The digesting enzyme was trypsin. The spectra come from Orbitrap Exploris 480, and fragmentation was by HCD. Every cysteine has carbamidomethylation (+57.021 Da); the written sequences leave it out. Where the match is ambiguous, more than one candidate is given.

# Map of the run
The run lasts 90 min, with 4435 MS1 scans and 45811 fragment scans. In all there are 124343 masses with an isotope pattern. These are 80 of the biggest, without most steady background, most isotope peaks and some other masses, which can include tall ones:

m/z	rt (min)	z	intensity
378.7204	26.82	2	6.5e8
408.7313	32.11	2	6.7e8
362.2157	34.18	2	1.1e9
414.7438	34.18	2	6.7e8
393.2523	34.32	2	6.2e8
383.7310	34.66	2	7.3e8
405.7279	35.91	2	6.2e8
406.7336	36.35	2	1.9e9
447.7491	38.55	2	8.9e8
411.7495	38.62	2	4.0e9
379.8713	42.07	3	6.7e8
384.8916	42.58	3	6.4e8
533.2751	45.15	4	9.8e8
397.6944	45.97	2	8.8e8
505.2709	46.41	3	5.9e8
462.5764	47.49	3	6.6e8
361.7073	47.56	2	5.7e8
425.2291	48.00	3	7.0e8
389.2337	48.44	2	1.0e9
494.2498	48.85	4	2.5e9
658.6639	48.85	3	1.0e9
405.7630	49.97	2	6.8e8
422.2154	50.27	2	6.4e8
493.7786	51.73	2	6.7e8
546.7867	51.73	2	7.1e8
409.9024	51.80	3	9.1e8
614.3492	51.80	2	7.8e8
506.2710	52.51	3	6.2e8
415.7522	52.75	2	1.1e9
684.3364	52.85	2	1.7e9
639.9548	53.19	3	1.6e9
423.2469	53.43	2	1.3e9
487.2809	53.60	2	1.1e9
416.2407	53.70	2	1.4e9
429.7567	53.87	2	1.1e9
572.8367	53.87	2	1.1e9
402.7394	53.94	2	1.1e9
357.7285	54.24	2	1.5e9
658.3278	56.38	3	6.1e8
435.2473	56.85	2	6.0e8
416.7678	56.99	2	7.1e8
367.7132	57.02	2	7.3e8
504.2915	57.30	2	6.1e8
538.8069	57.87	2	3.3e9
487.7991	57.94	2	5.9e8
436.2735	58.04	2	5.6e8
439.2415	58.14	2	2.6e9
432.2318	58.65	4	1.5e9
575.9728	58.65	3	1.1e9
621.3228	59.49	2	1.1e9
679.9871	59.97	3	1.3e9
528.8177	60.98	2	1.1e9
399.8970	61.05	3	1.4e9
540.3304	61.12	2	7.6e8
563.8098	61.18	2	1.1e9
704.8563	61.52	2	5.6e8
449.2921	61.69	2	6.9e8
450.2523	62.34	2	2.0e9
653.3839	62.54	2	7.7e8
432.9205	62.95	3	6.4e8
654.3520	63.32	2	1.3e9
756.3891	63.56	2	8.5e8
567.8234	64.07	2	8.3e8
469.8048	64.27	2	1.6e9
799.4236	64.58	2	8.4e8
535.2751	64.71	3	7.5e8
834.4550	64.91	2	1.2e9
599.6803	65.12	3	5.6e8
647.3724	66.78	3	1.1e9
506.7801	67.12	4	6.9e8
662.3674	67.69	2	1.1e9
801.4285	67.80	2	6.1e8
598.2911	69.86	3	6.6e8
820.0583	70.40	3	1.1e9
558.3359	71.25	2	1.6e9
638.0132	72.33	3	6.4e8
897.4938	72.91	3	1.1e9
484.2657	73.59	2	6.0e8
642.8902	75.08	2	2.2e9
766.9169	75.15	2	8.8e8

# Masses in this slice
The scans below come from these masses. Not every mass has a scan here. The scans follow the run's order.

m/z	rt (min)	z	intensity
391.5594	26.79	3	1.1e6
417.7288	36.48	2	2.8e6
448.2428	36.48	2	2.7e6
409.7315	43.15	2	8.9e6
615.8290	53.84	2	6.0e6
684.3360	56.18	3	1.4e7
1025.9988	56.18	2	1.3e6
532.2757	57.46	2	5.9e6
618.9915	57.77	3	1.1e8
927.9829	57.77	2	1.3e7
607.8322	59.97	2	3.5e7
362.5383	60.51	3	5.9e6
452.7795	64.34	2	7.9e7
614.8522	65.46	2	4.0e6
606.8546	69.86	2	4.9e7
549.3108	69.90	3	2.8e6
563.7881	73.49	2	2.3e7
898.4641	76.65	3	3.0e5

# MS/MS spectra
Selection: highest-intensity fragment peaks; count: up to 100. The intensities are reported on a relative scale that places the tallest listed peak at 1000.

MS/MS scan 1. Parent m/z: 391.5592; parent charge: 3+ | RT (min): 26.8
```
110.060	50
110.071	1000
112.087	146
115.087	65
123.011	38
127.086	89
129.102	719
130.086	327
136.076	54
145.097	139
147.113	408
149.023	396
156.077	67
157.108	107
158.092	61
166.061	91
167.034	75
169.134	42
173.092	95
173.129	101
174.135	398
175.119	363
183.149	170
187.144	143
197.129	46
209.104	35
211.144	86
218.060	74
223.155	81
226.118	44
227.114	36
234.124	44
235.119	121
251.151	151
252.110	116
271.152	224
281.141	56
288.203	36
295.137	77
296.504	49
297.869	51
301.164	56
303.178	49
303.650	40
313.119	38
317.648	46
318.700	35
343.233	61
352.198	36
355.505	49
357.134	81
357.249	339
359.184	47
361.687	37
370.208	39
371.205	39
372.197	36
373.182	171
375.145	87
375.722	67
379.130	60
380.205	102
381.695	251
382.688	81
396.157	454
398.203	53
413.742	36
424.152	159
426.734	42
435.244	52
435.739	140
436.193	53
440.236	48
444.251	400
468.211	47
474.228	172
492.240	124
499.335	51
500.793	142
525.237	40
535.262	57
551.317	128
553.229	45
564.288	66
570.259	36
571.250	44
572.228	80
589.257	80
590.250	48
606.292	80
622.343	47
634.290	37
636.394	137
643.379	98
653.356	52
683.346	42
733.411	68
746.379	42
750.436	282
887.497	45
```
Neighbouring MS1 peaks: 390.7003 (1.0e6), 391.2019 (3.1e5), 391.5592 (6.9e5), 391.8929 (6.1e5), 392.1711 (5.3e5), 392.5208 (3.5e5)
Labelled peaks:
m/z 147.11: y1 +K
m/z 343.23: y3 +PV
m/z 499.34: y4 +R
m/z 636.39: y5 +H
m/z 318.70: y5 2+
m/z 750.44: y6 +N
m/z 375.72: y6 2+
m/z 887.50: y7 +H
m/z 444.25: y7 2+
m/z 296.50: y7 3+
m/z 500.79: y8 2+ +L
m/z 551.32: y9 2+ +T
m/z 173.09: b2 +AT
m/z 129.10: y1-H2O
m/z 130.09: y1-NH3
m/z 733.41: y6-NH3
m/z 435.74: y7-NH3 2+
m/z 145.10: a2
m/z 352.20: internal TLH
m/z 110.07: H immonium
m/z 112.09: R-NH3 immonium
Best hit: ATLHNHRPVK (prob. 0.99)

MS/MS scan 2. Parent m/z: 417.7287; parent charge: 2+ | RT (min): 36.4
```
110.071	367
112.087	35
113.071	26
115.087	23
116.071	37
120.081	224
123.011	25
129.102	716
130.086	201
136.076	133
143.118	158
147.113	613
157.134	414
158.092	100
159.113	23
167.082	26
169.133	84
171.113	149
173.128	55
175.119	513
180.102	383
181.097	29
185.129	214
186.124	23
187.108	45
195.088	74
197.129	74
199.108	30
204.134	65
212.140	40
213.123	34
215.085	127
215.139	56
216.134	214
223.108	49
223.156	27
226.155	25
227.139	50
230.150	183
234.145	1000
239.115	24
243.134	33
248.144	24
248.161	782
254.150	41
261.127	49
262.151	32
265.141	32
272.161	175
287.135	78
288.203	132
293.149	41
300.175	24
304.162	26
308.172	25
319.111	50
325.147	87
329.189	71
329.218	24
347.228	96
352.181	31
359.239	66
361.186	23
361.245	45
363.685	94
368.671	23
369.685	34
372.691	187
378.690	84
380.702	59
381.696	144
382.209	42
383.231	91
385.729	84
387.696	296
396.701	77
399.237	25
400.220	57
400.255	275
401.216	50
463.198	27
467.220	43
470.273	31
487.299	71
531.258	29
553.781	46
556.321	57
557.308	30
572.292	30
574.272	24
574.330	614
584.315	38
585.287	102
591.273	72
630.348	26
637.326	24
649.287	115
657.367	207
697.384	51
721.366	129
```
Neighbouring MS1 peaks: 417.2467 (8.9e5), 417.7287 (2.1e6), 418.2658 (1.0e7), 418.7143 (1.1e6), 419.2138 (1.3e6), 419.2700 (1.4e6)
Labelled peaks:
m/z 175.12: y1 +R
m/z 288.20: y2 +L
m/z 359.24: y3 +A
m/z 487.30: y4 +Q
m/z 574.33: y5 +S
m/z 721.37: y6 +M(+15.99)
m/z 361.19: y6 2+
m/z 261.13: b2 +LM(+15.99)
m/z 158.09: y1-NH3
m/z 470.27: y4-NH3
m/z 556.32: y5-H2O
m/z 557.31: y5-NH3
m/z 657.37: y6-CH4SO
m/z 329.19: y6-CH4SO 2+
m/z 352.18: y6-H2O 2+
m/z 197.13: b2-CH4SO
m/z 385.73: p-CH4SO 2+
m/z 112.09: R-NH3 immonium
Best hit: LM(+15.99)SQALR (prob. 0.95)

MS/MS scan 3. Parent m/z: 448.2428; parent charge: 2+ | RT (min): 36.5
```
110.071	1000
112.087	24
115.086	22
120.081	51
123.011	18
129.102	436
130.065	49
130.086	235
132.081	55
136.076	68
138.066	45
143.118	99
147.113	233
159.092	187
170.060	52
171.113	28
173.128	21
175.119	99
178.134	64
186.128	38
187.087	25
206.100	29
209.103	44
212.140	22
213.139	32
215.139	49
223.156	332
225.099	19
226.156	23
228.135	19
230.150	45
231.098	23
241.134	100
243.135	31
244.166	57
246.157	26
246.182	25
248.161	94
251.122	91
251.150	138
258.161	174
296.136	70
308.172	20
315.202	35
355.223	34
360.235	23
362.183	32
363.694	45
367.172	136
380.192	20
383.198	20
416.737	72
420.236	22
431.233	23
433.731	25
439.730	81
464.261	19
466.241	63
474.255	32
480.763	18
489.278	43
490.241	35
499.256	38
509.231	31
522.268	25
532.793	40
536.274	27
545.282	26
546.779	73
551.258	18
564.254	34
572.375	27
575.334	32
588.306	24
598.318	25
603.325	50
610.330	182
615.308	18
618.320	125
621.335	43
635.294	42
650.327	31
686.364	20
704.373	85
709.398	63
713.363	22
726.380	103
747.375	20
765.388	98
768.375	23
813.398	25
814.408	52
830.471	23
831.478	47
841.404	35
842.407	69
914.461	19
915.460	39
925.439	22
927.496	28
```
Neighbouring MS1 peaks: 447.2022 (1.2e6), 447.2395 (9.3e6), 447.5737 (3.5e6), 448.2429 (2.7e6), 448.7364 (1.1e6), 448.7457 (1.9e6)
Labelled peaks:
m/z 147.11: y1 +K
m/z 244.17: y2 +P
m/z 315.20: y3 +A
m/z 610.33: y6 +SAH
m/z 709.40: y7 +V
m/z 129.10: y1-H2O
m/z 130.09: y1-NH3
m/z 226.16: y2-H2O
m/z 258.16: a2
m/z 439.73: p-NH3 2+
m/z 296.14: internal SAH
m/z 367.17: internal SAHA
m/z 110.07: H immonium
m/z 159.09: W immonium
Best hit: WVSAHAPK (prob. 0.99)

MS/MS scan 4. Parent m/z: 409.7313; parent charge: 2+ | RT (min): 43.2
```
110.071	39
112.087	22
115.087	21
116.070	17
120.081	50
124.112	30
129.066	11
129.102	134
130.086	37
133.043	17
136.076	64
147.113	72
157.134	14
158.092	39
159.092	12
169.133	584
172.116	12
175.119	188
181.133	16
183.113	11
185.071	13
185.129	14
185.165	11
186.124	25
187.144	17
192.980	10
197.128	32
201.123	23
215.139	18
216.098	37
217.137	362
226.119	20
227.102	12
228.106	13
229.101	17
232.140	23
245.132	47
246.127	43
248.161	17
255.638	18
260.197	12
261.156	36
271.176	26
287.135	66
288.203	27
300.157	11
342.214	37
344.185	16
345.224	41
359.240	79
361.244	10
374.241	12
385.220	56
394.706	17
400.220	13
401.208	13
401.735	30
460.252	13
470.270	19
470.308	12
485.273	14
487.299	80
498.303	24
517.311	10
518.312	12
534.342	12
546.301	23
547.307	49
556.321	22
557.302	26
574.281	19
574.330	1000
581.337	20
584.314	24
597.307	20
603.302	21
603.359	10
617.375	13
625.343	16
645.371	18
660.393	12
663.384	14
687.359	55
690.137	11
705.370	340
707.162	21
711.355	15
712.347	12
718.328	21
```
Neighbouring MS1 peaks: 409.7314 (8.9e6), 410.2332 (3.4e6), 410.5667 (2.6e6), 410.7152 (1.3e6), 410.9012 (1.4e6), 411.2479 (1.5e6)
Compared with scan 2, the neutral mass is about 15.99 Da lighter. The peaks in common include scan 2's y1, y2, y3, y4 and y5. Shifted by that mass: scan 2's b2 to 245.13, y6 to 705.37.
Labelled peaks:
m/z 175.12: y1 +R
m/z 288.20: y2 +L
m/z 359.24: y3 +A
m/z 487.30: y4 +Q
m/z 574.33: y5 +S
m/z 705.37: y6 +M
m/z 245.13: b2 +LM
m/z 158.09: y1-NH3
m/z 271.18: y2-NH3
m/z 342.21: y3-NH3
m/z 470.27: y4-NH3
m/z 556.32: y5-H2O
m/z 557.30: y5-NH3
m/z 687.36: y6-H2O
m/z 344.19: y6-H2O 2+
m/z 217.14: a2
m/z 157.13: internal AL-CO
m/z 185.13: internal AL
m/z 216.10: internal SQ
m/z 287.14: internal SQA
m/z 400.22: internal SQAL
m/z 112.09: R-NH3 immonium
Best hit: LMSQALR (prob. 0.95)

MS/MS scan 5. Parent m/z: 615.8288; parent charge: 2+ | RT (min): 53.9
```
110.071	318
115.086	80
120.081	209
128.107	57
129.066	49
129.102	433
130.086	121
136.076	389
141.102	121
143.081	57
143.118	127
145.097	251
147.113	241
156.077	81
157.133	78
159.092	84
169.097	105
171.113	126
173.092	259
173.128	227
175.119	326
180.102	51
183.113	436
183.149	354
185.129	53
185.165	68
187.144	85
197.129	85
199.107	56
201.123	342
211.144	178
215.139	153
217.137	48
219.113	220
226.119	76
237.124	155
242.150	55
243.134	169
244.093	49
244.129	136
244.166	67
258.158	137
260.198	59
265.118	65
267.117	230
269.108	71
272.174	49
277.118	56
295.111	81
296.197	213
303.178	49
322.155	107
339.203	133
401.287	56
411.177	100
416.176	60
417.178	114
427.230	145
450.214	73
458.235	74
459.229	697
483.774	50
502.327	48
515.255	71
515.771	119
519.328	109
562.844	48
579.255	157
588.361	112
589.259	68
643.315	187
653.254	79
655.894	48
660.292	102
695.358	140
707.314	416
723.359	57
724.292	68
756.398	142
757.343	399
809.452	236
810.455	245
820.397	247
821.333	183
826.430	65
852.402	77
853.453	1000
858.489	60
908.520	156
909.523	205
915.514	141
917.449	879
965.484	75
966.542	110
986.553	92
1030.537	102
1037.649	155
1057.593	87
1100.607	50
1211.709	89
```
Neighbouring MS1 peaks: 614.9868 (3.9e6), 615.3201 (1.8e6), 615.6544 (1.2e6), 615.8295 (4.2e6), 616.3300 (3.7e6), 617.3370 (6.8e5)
Labelled peaks:
m/z 175.12: y1 +R
m/z 303.18: y3 +GA
m/z 450.21: y4 +M(+15.99)
m/z 579.26: y5 +E
m/z 707.31: y6 +Q
m/z 820.40: y7 +L
m/z 917.45: y8 +P
m/z 459.23: y8 2+
m/z 1030.54: y9 +L
m/z 515.77: y9 2+
m/z 201.12: b2 +VT
m/z 515.26: y5-CH4SO
m/z 643.32: y6-CH4SO
m/z 756.40: y7-CH4SO
m/z 853.45: y8-CH4SO
m/z 427.23: y8-CH4SO 2+
m/z 966.54: y9-CH4SO
m/z 483.77: y9-CH4SO 2+
m/z 183.11: b2-H2O
m/z 296.20: b3-H2O
m/z 173.13: a2
m/z 339.20: internal PLQ
Best hit: VTLPLQEM(+15.99)GAR (prob. 0.99)
Probable co-eluting peptide: TAAAGENIELIK, charge 2, m/z 615.34; its peaks: y1 147.11, b2 173.09, b3 244.13, y2 260.20, y4 502.33, y7 858.49, y8 915.51, y9 986.55, y10 1057.59

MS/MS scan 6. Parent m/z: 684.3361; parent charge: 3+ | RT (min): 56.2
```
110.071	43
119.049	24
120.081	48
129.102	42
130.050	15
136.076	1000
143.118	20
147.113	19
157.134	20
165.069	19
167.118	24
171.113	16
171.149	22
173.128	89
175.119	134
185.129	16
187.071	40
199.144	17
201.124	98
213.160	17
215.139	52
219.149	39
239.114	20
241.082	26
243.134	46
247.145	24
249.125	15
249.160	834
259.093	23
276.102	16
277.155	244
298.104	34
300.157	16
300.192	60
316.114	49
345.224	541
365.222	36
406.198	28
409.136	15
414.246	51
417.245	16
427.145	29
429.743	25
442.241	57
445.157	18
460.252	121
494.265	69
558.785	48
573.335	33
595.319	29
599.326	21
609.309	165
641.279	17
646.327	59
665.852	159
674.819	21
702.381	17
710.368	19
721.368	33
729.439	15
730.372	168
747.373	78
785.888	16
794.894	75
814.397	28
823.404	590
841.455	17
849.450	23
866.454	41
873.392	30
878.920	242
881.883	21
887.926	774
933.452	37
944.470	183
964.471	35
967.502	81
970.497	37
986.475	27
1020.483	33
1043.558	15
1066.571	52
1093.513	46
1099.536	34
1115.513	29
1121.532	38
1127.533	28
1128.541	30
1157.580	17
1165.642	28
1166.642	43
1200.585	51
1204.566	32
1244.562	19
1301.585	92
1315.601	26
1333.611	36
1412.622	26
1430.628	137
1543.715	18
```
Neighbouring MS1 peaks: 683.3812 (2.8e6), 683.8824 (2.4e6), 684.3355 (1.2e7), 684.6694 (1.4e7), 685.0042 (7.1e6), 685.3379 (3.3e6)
Labelled peaks:
m/z 175.12: y1 +R
m/z 345.22: y3 +GI
m/z 460.25: y4 +N(+0.98)
m/z 729.44: y6 +IR
m/z 365.22: y6 2+
m/z 429.74: y7 2+ +E
m/z 494.27: y8 2+ +E
m/z 558.79: y9 2+ +E
m/z 609.31: y10 2+ +T
m/z 665.85: y11 2+ +L
m/z 730.37: y12 2+ +E
m/z 794.89: y13 2+ +E
m/z 823.40: y14 2+ +G
m/z 887.93: y15 2+ +E
m/z 944.47: y16 2+ +L
m/z 277.16: b2 +YL
m/z 406.20: b3 +E
m/z 442.24: y4-H2O
m/z 599.33: y5-NH3
m/z 841.46: y7-NH3
m/z 970.50: y8-NH3
m/z 1099.54: y9-NH3
m/z 1200.59: y10-NH3
m/z 721.37: y12-H2O 2+
m/z 785.89: y13-H2O 2+
m/z 814.40: y14-H2O 2+
m/z 878.92: y15-H2O 2+
m/z 873.39: b15-H2O 2+
m/z 249.16: a2
m/z 143.12: internal GI-CO
m/z 171.11: internal GI
m/z 187.07: internal EG
m/z 215.14: internal LT
m/z 241.08: internal EE-H2O
m/z 243.13: internal LE
m/z 259.09: internal EE
m/z 298.10: internal EGE-H2O
m/z 300.16: internal LEG
m/z 316.11: internal EGE
m/z 445.16: internal EGEE
m/z 136.08: Y immonium
Best hit: YLEGEELTEEEIRN(+0.98)GIR (prob. 0.98)

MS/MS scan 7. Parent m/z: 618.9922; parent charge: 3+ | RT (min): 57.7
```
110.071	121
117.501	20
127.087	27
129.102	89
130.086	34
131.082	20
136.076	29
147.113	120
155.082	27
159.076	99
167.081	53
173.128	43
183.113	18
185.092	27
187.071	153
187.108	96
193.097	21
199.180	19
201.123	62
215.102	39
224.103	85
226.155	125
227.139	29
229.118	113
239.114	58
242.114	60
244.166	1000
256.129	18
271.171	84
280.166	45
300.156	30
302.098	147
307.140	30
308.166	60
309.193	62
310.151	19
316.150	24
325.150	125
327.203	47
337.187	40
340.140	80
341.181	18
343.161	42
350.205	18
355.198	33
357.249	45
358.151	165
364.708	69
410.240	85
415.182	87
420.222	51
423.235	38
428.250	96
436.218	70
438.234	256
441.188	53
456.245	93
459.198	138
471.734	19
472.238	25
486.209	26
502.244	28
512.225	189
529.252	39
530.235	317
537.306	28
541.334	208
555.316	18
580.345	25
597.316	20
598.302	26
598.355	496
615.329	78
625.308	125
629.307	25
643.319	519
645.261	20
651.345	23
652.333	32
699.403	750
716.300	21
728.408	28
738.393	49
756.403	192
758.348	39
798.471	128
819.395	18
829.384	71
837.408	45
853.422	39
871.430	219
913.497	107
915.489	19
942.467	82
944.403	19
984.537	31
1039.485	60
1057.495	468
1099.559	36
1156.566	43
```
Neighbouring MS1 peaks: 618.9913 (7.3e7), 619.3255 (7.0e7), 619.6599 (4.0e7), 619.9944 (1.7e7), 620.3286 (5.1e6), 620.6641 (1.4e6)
Labelled peaks:
m/z 147.11: y1 +K
m/z 244.17: y2 +P
m/z 357.25: y3 +I
m/z 541.33: y5 +PS
m/z 271.17: y5 2+
m/z 598.36: y6 +G
m/z 699.40: y7 +T
m/z 350.21: y7 2+
m/z 798.47: y8 +V
m/z 913.50: y9 +D
m/z 984.54: y10 +A
m/z 1099.56: y11 +D
m/z 358.15: b3 +GYH
m/z 459.20: b4 +T
m/z 530.24: b5 +A
m/z 643.32: b6 +I
m/z 756.40: b7 +L
m/z 871.43: b8 +D
m/z 436.22: b8 2+
m/z 942.47: b9 +A
m/z 471.73: b9 2+
m/z 1057.50: b10 +D
m/z 529.25: b10 2+
m/z 1156.57: b11 +V
m/z 629.31: b12 2+ +T
m/z 129.10: y1-H2O
m/z 130.09: y1-NH3
m/z 226.16: y2-H2O
m/z 227.14: y2-NH3
m/z 580.35: y6-H2O
m/z 340.14: b3-H2O
m/z 441.19: b4-H2O
m/z 512.23: b5-H2O
m/z 625.31: b6-H2O
m/z 738.39: b7-H2O
m/z 853.42: b8-H2O
m/z 1039.49: b10-H2O
m/z 193.10: a2
m/z 502.24: a5
m/z 615.33: a6
m/z 728.41: a7
m/z 127.09: internal GP-CO
m/z 131.08: internal TG-CO
m/z 155.08: internal GP
m/z 159.08: internal TG
m/z 167.08: internal PS-H2O
m/z 173.13: internal VT-CO
m/z 183.11: internal VT-H2O
m/z 185.09: internal PS
m/z 187.07: internal DA
m/z 187.11: internal DV-CO
m/z 201.12: internal VT
m/z 215.10: internal DV
m/z 224.10: internal GPS-H2O
m/z 229.12: internal LD
m/z 239.11: internal HT
m/z 242.11: internal GPS
m/z 256.13: internal TGP
m/z 300.16: internal LDA
m/z 302.10: internal DAD
m/z 310.15: internal HTA
m/z 316.15: internal DVT
m/z 343.16: internal TGPS
m/z 355.20: internal VTGP
m/z 415.18: internal LDAD
m/z 423.24: internal HTAI
m/z 110.07: H immonium
m/z 136.08: Y immonium
Best hit: GYHTAILDADVTGPSIPK (prob. 0.99)

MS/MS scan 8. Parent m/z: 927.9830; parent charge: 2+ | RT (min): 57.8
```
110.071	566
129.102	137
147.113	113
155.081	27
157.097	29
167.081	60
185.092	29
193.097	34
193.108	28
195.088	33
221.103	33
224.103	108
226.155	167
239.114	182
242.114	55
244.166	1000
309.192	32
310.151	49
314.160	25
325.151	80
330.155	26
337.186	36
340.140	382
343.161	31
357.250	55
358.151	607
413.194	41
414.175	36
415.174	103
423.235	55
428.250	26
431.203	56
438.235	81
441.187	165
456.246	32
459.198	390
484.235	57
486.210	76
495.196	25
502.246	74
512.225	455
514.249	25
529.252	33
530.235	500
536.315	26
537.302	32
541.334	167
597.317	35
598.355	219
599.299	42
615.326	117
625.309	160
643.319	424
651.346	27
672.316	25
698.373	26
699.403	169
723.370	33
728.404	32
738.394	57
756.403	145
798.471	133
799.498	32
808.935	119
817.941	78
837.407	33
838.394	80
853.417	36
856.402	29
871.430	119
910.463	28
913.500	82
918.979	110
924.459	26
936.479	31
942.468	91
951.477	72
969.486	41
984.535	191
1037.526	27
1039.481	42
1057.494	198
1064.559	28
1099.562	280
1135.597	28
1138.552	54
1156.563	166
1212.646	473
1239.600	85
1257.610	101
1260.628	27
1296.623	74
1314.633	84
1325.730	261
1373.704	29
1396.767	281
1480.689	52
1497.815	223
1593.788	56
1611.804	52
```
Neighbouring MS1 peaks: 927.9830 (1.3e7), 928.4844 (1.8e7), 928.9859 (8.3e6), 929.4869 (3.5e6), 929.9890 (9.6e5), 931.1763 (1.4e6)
The same neutral mass as scan 7, in a different charge state and at about the same time. Shared peaks include that scan's y3, y5, y6, y7, y8, y9, y10 and y11.
Labelled peaks:
m/z 147.11: y1 +K
m/z 244.17: y2 +P
m/z 357.25: y3 +I
m/z 541.33: y5 +PS
m/z 598.36: y6 +G
m/z 699.40: y7 +T
m/z 798.47: y8 +V
m/z 913.50: y9 +D
m/z 984.54: y10 +A
m/z 1099.56: y11 +D
m/z 1212.65: y12 +L
m/z 1325.73: y13 +I
m/z 1396.77: y14 +A
m/z 1497.82: y15 +T
m/z 817.94: y16 2+ +H
m/z 358.15: b3 +GYH
m/z 459.20: b4 +T
m/z 530.24: b5 +A
m/z 643.32: b6 +I
m/z 756.40: b7 +L
m/z 871.43: b8 +D
m/z 942.47: b9 +A
m/z 1057.49: b10 +D
m/z 529.25: b10 2+
m/z 1156.56: b11 +V
m/z 1257.61: b12 +T
m/z 1314.63: b13 +G
m/z 1611.80: b16 +PSI
m/z 129.10: y1-H2O
m/z 226.16: y2-H2O
m/z 808.94: y16-H2O 2+
m/z 340.14: b3-H2O
m/z 441.19: b4-H2O
m/z 512.23: b5-H2O
m/z 625.31: b6-H2O
m/z 738.39: b7-H2O
m/z 853.42: b8-H2O
m/z 924.46: b9-H2O
m/z 1039.48: b10-H2O
m/z 1138.55: b11-H2O
m/z 1239.60: b12-H2O
m/z 1296.62: b13-H2O
m/z 1593.79: b16-H2O
m/z 193.10: a2
m/z 330.16: a3
m/z 431.20: a4
m/z 615.33: a6
m/z 728.40: a7
m/z 918.98: p-H2O 2+
m/z 155.08: internal GP
m/z 157.10: internal PS-CO
m/z 167.08: internal PS-H2O
m/z 185.09: internal PS
m/z 221.10: internal HT-H2O
m/z 224.10: internal GPS-H2O
m/z 239.11: internal HT
m/z 242.11: internal GPS
m/z 310.15: internal HTA
m/z 343.16: internal TGPS
m/z 423.24: internal HTAI
m/z 110.07: H immonium
Best hit: GYHTAILDADVTGPSIPK (prob. 0.99)

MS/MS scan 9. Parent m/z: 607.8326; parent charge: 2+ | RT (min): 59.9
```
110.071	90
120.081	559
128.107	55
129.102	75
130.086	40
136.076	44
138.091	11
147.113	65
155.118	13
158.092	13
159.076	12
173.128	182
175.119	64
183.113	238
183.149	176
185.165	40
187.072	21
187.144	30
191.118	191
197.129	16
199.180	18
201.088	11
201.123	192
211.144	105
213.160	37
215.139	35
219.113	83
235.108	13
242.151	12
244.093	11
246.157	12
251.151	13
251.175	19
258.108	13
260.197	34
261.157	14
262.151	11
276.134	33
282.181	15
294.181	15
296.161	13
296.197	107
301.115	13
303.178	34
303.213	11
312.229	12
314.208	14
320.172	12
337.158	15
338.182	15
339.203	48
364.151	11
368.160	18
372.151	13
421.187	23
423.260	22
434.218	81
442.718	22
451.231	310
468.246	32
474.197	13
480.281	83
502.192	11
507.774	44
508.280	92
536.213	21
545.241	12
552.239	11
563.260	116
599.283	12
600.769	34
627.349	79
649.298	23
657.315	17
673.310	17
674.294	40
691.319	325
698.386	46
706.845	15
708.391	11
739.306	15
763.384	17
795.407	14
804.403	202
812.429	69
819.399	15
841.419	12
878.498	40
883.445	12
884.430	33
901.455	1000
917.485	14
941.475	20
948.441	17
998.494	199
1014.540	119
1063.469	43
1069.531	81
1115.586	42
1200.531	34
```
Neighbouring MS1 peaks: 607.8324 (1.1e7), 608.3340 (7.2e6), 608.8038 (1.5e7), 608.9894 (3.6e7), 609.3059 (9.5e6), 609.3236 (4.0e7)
Compared with scan 5, this peptide measures about 15.99 Da lighter. Recurring here: scan 5's b2, y1 and y3. Moved by the same mass: scan 5's y4 to 434.22, y5 to 563.26, y6 to 691.32, y7 to 804.40, y8 to 901.46.
Labelled peaks:
m/z 175.12: y1 +R
m/z 246.16: y2 +A
m/z 303.18: y3 +G
m/z 434.22: y4 +M
m/z 563.26: y5 +E
m/z 691.32: y6 +Q
m/z 804.40: y7 +L
m/z 901.46: y8 +P
m/z 451.23: y8 2+
m/z 1014.54: y9 +L
m/z 507.77: y9 2+
m/z 1115.59: y10 +T
m/z 201.12: b2 +VT
m/z 314.21: b3 +L
m/z 158.09: y1-NH3
m/z 673.31: y6-H2O
m/z 674.29: y6-NH3
m/z 337.16: y6-H2O 2+
m/z 883.45: y8-H2O
m/z 884.43: y8-NH3
m/z 442.72: y8-NH3 2+
m/z 183.11: b2-H2O
m/z 296.20: b3-H2O
m/z 173.13: a2
m/z 183.15: internal LP-CO
m/z 187.14: internal TL-CO
m/z 197.13: internal TL-H2O
m/z 211.14: internal LP
m/z 215.14: internal TL
m/z 242.15: internal LQ
m/z 258.11: internal QE
m/z 339.20: internal PLQ
m/z 468.25: internal PLQE
m/z 599.28: internal PLQEM
Best hit: VTLPLQEMGAR (prob. 0.99)

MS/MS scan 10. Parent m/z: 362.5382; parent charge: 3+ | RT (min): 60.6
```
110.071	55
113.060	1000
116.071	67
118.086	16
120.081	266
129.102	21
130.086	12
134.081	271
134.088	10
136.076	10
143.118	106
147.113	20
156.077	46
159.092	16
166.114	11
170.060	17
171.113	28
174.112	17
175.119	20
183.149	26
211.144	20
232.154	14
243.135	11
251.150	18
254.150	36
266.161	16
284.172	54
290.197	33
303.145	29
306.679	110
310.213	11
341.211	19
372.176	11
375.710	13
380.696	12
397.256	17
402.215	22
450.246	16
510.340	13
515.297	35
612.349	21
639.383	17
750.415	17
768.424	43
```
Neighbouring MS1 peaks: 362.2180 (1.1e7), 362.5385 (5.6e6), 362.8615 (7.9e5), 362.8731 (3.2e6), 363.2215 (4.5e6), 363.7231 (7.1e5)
Labelled peaks:
m/z 147.11: y1 +K
m/z 284.17: y2 +H
m/z 397.26: y3 +I
m/z 510.34: y4 +L
m/z 639.38: y5 +E
m/z 768.42: y6 +E
m/z 129.10: y1-H2O
m/z 130.09: y1-NH3
m/z 266.16: y2-H2O
m/z 750.42: y6-H2O
m/z 375.71: y6-H2O 2+
m/z 110.07: H immonium
m/z 120.08: F immonium
Best hit: FGIEELIHK (prob. 0.99)

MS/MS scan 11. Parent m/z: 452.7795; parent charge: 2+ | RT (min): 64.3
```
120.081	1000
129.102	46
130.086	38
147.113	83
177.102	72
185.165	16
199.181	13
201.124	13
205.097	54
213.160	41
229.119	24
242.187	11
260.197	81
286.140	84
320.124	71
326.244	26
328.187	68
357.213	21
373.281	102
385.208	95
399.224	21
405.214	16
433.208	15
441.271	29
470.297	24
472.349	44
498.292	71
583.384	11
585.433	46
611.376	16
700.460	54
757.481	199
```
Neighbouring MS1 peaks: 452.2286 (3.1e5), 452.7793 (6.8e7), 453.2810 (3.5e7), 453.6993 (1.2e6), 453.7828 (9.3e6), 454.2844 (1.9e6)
Labelled peaks:
m/z 147.11: y1 +K
m/z 260.20: y2 +L
m/z 373.28: y3 +L
m/z 472.35: y4 +V
m/z 585.43: y5 +I
m/z 700.46: y6 +D
m/z 757.48: y7 +G
m/z 205.10: b2 +FG
m/z 320.12: b3 +D
m/z 433.21: b4 +I
m/z 129.10: y1-H2O
m/z 130.09: y1-NH3
m/z 242.19: y2-H2O
m/z 177.10: a2
m/z 405.21: a4
m/z 185.17: internal IV-CO
m/z 201.12: internal DI-CO
m/z 213.16: internal IV
m/z 229.12: internal DI
m/z 286.14: internal GDI
m/z 326.24: internal IVL
m/z 328.19: internal DIV
m/z 385.21: internal GDIV
m/z 441.27: internal DIVL
m/z 120.08: F immonium
Best hit: FGDIVLLK (prob. 0.99)

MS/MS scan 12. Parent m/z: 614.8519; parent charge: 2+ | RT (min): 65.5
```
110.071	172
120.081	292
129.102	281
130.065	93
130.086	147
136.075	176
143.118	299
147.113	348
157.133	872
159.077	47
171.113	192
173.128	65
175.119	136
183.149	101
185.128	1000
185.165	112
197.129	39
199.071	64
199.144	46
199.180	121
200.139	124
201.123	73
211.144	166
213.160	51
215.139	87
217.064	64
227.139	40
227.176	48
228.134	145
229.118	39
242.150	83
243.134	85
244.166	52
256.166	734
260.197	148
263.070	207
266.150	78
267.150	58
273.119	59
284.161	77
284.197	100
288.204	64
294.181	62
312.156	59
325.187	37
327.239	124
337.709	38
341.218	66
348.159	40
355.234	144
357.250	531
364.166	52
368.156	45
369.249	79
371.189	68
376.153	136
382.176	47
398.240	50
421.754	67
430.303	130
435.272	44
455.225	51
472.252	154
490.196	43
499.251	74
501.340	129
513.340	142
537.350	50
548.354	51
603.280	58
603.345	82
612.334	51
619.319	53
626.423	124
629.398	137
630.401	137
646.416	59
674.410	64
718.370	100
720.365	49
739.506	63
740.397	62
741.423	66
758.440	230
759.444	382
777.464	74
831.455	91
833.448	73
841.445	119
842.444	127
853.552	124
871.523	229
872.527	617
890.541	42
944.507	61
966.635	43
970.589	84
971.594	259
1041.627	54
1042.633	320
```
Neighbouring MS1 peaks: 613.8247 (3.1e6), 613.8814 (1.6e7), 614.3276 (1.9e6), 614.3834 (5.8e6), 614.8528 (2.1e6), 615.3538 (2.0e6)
Labelled peaks:
m/z 147.11: y1 +K
m/z 260.20: y2 +L
m/z 357.25: y3 +P
m/z 513.34: y5 +GV
m/z 626.42: y6 +I
m/z 739.51: y7 +L
m/z 853.55: y8 +N
m/z 966.64: y9 +I
m/z 263.07: b2 +M(+15.99)D
m/z 376.15: b3 +I
m/z 490.20: b4 +N
m/z 603.28: b5 +L
m/z 129.10: y1-H2O
m/z 130.09: y1-NH3
m/z 199.07: b2-CH4SO
m/z 312.16: b3-CH4SO
m/z 348.16: a3
Best hit: M(+15.99)DINLIGVPLK (prob. 0.99)
Probable co-eluting peptide: ALAVLEQAGLIK, charge 2, m/z 613.38; its peaks: b2 185.13, b3 256.17, b4 355.23, y4 430.30, y5 501.34, y6 629.40, y7 758.44, y8 871.52, y9 970.59, y10 1041.63

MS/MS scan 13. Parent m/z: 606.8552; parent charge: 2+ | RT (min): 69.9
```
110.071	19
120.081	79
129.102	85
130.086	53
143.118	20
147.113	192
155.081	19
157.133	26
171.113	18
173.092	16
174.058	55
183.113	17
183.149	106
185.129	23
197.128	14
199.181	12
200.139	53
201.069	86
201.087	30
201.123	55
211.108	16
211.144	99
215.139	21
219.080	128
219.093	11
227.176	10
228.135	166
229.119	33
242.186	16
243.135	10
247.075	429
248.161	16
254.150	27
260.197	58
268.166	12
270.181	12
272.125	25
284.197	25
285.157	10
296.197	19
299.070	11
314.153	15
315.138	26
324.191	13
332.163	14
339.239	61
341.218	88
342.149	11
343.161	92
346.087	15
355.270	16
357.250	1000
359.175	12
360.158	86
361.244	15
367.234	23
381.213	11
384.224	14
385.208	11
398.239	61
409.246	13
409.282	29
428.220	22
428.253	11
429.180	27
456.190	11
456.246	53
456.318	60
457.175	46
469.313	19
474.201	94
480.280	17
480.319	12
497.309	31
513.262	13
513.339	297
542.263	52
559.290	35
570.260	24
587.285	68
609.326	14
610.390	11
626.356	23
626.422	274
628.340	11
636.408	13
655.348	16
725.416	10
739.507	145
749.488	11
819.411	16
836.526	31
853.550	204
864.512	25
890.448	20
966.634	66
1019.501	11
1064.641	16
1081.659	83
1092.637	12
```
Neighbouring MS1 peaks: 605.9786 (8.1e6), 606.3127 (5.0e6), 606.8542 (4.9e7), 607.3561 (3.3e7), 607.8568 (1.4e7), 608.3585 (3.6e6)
Relative to scan 12, the neutral mass is about 15.99 Da lighter. Shared peaks include scan 12's y1, y2, y3, y5, y6, y7, y8 and y9. Moved by the same mass: scan 12's b2 to 247.08, b3 to 360.16, b4 to 474.20, b5 to 587.29.
Labelled peaks:
m/z 147.11: y1 +K
m/z 260.20: y2 +L
m/z 357.25: y3 +P
m/z 456.32: y4 +V
m/z 513.34: y5 +G
m/z 626.42: y6 +I
m/z 739.51: y7 +L
m/z 853.55: y8 +N
m/z 966.63: y9 +I
m/z 1081.66: y10 +D
m/z 247.08: b2 +MD
m/z 360.16: b3 +I
m/z 474.20: b4 +N
m/z 587.29: b5 +L
m/z 129.10: y1-H2O
m/z 130.09: y1-NH3
m/z 242.19: y2-H2O
m/z 339.24: y3-H2O
m/z 836.53: y8-NH3
m/z 1064.64: y10-NH3
m/z 342.15: b3-H2O
m/z 456.19: b4-H2O
m/z 457.18: b4-NH3
m/z 570.26: b5-NH3
m/z 219.08: a2
m/z 332.16: a3
m/z 559.29: a5
m/z 143.12: internal IG-CO
m/z 171.11: internal IG
m/z 183.15: internal PL-CO
m/z 197.13: internal VP
m/z 199.18: internal LI-CO
m/z 200.14: internal IN-CO
m/z 201.12: internal DI-CO
m/z 211.14: internal PL
m/z 227.18: internal LI
m/z 228.14: internal IN
m/z 229.12: internal DI
m/z 254.15: internal GVP
m/z 270.18: internal IGV
m/z 284.20: internal LIG
m/z 341.22: internal INL
m/z 343.16: internal DIN
m/z 367.23: internal IGVP
m/z 398.24: internal NLIG
m/z 456.25: internal DINL
Best hit: MDINLIGVPLK (prob. 0.99)

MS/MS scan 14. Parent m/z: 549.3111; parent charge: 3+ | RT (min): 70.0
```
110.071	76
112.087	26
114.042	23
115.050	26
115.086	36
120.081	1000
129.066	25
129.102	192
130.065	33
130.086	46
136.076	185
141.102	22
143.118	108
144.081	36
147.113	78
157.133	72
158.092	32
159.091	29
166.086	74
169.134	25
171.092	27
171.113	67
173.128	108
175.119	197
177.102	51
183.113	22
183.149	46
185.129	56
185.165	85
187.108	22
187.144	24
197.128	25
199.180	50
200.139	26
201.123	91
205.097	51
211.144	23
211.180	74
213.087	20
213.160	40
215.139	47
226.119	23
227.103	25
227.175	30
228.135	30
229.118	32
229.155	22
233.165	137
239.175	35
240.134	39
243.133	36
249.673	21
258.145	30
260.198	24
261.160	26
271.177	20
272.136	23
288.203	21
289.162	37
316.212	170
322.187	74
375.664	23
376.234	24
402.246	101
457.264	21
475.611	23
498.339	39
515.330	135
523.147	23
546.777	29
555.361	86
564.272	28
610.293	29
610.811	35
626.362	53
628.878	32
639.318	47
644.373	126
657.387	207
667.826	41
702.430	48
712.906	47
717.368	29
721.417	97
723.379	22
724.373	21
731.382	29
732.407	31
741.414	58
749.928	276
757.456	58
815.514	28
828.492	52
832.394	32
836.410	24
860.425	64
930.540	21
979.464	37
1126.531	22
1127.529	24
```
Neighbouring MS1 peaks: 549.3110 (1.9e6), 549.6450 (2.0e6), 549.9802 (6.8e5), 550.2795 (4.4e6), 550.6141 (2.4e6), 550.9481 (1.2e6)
Labelled peaks:
m/z 175.12: y1 +R
m/z 288.20: y2 +I
m/z 498.34: y4 +PI
m/z 249.67: y4 2+
m/z 555.36: y5 +G
m/z 702.43: y6 +F
m/z 815.51: y7 +L
m/z 930.54: y8 +D
m/z 628.88: y11 2+ +GLR
m/z 657.39: y12 2+ +G
m/z 721.42: y13 2+ +Q
m/z 749.93: y14 2+ +G
m/z 205.10: b2 +FG
m/z 158.09: y1-NH3
m/z 271.18: y2-NH3
m/z 457.26: y8-NH3 2+
m/z 712.91: y13-NH3 2+
m/z 741.41: y14-NH3 2+
m/z 177.10: a2
m/z 228.14: internal GGL
m/z 112.09: R-NH3 immonium
m/z 120.08: F immonium
Best hit: FGQGGLRDLFGPIIR (prob. 0.99)
Probable co-eluting peptide: FIGSIFFDHELYR, charge 3, m/z 548.61; its peaks: b2 261.16, y5 717.37, y6 832.39, y7 979.46, y8 1126.53

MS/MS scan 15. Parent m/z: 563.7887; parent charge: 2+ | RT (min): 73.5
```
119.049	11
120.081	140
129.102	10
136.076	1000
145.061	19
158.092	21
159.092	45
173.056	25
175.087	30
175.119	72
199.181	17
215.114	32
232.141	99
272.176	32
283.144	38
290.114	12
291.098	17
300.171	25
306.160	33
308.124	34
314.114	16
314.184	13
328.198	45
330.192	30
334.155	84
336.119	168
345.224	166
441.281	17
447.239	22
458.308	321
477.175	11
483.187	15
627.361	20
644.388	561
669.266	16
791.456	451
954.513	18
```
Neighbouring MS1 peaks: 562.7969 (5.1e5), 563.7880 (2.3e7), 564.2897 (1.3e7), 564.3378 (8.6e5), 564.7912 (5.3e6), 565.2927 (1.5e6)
Labelled peaks:
m/z 175.12: y1 +R
m/z 232.14: y2 +G
m/z 345.22: y3 +L
m/z 458.31: y4 +I
m/z 644.39: y5 +W
m/z 791.46: y6 +F
m/z 954.51: y7 +Y
m/z 173.06: b2 +DG
m/z 336.12: b3 +Y
m/z 483.19: b4 +F
m/z 669.27: b5 +W
m/z 158.09: y1-NH3
m/z 215.11: y2-NH3
m/z 328.20: y3-NH3
m/z 441.28: y4-NH3
m/z 627.36: y5-NH3
m/z 314.18: y5-NH3 2+
m/z 145.06: a2
m/z 308.12: a3
m/z 272.18: internal WI-CO
m/z 300.17: internal WI
m/z 306.16: internal FW-CO
m/z 334.16: internal FW
m/z 447.24: internal FWI
m/z 120.08: F immonium
m/z 136.08: Y immonium
m/z 159.09: W immonium
Best hit: DGYFWILGR (prob. 0.50) / DGYFWIIGR (prob. 0.50)

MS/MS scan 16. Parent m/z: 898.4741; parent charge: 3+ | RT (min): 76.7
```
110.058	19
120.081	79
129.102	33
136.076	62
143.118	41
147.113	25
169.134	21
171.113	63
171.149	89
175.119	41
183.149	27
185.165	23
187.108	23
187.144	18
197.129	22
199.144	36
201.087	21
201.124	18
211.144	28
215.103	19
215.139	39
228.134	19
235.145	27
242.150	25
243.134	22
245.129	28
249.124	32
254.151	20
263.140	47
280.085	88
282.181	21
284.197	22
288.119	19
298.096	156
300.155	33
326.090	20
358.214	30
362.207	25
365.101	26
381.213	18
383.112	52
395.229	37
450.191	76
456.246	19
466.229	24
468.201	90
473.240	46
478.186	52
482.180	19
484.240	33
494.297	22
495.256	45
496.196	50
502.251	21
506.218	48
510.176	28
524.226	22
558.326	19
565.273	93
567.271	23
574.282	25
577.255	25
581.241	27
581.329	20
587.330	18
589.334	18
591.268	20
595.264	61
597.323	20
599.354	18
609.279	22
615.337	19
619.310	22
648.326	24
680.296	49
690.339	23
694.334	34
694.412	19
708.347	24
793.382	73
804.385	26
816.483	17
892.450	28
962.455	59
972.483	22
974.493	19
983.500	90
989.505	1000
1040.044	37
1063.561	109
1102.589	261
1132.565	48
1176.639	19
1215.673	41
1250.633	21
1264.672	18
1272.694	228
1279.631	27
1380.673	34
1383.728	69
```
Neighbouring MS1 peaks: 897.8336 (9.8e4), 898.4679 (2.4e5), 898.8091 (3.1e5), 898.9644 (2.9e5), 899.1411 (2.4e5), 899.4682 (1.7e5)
Labelled peaks:
m/z 147.11: y1 +K
m/z 690.34: y7
m/z 804.39: y9 +GG
m/z 962.46: y11 +GT
m/z 1132.57: y13 +GL
m/z 1279.63: y14 +F
m/z 1380.67: y15 +T
m/z 983.50: y20 2+
m/z 1040.04: y21 2+ +I
m/z 171.11: b2 +IG
m/z 300.16: b3 +E
m/z 502.25: b5 +TT
m/z 615.34: b6 +I
m/z 129.10: y1-H2O
m/z 974.49: y20-H2O 2+
m/z 484.24: b5-H2O
m/z 597.32: b6-H2O
m/z 143.12: a2
m/z 120.08: F immonium
Best hit: IGETTIIPFIDITFGLGTGGGGGKDEK (prob. 0.90)

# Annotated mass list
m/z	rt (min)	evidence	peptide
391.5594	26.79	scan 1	ATLHNHRPVK
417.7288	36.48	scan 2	LM(+15.99)SQALR
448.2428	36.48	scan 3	WVSAHAPK
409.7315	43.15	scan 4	LMSQALR
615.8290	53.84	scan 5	VTLPLQEM(+15.99)GAR
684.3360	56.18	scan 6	YLEGEELTEEEIRN(+0.98)GIR
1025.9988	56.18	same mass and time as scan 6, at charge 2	YLEGEELTEEEIRN(+0.98)GIR
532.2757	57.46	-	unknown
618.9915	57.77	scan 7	GYHTAILDADVTGPSIPK
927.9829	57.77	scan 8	GYHTAILDADVTGPSIPK
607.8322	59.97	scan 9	VTLPLQEMGAR
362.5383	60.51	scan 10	FGIEELIHK
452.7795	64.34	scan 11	FGDIVLLK
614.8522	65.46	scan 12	M(+15.99)DINLIGVPLK
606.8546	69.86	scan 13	MDINLIGVPLK
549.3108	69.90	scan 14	FGQGGLRDLFGPIIR
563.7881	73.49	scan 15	DGYFWILGR (I or L uncertain)
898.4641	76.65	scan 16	IGETTIIPFIDITFGLGTGGGGGKDEK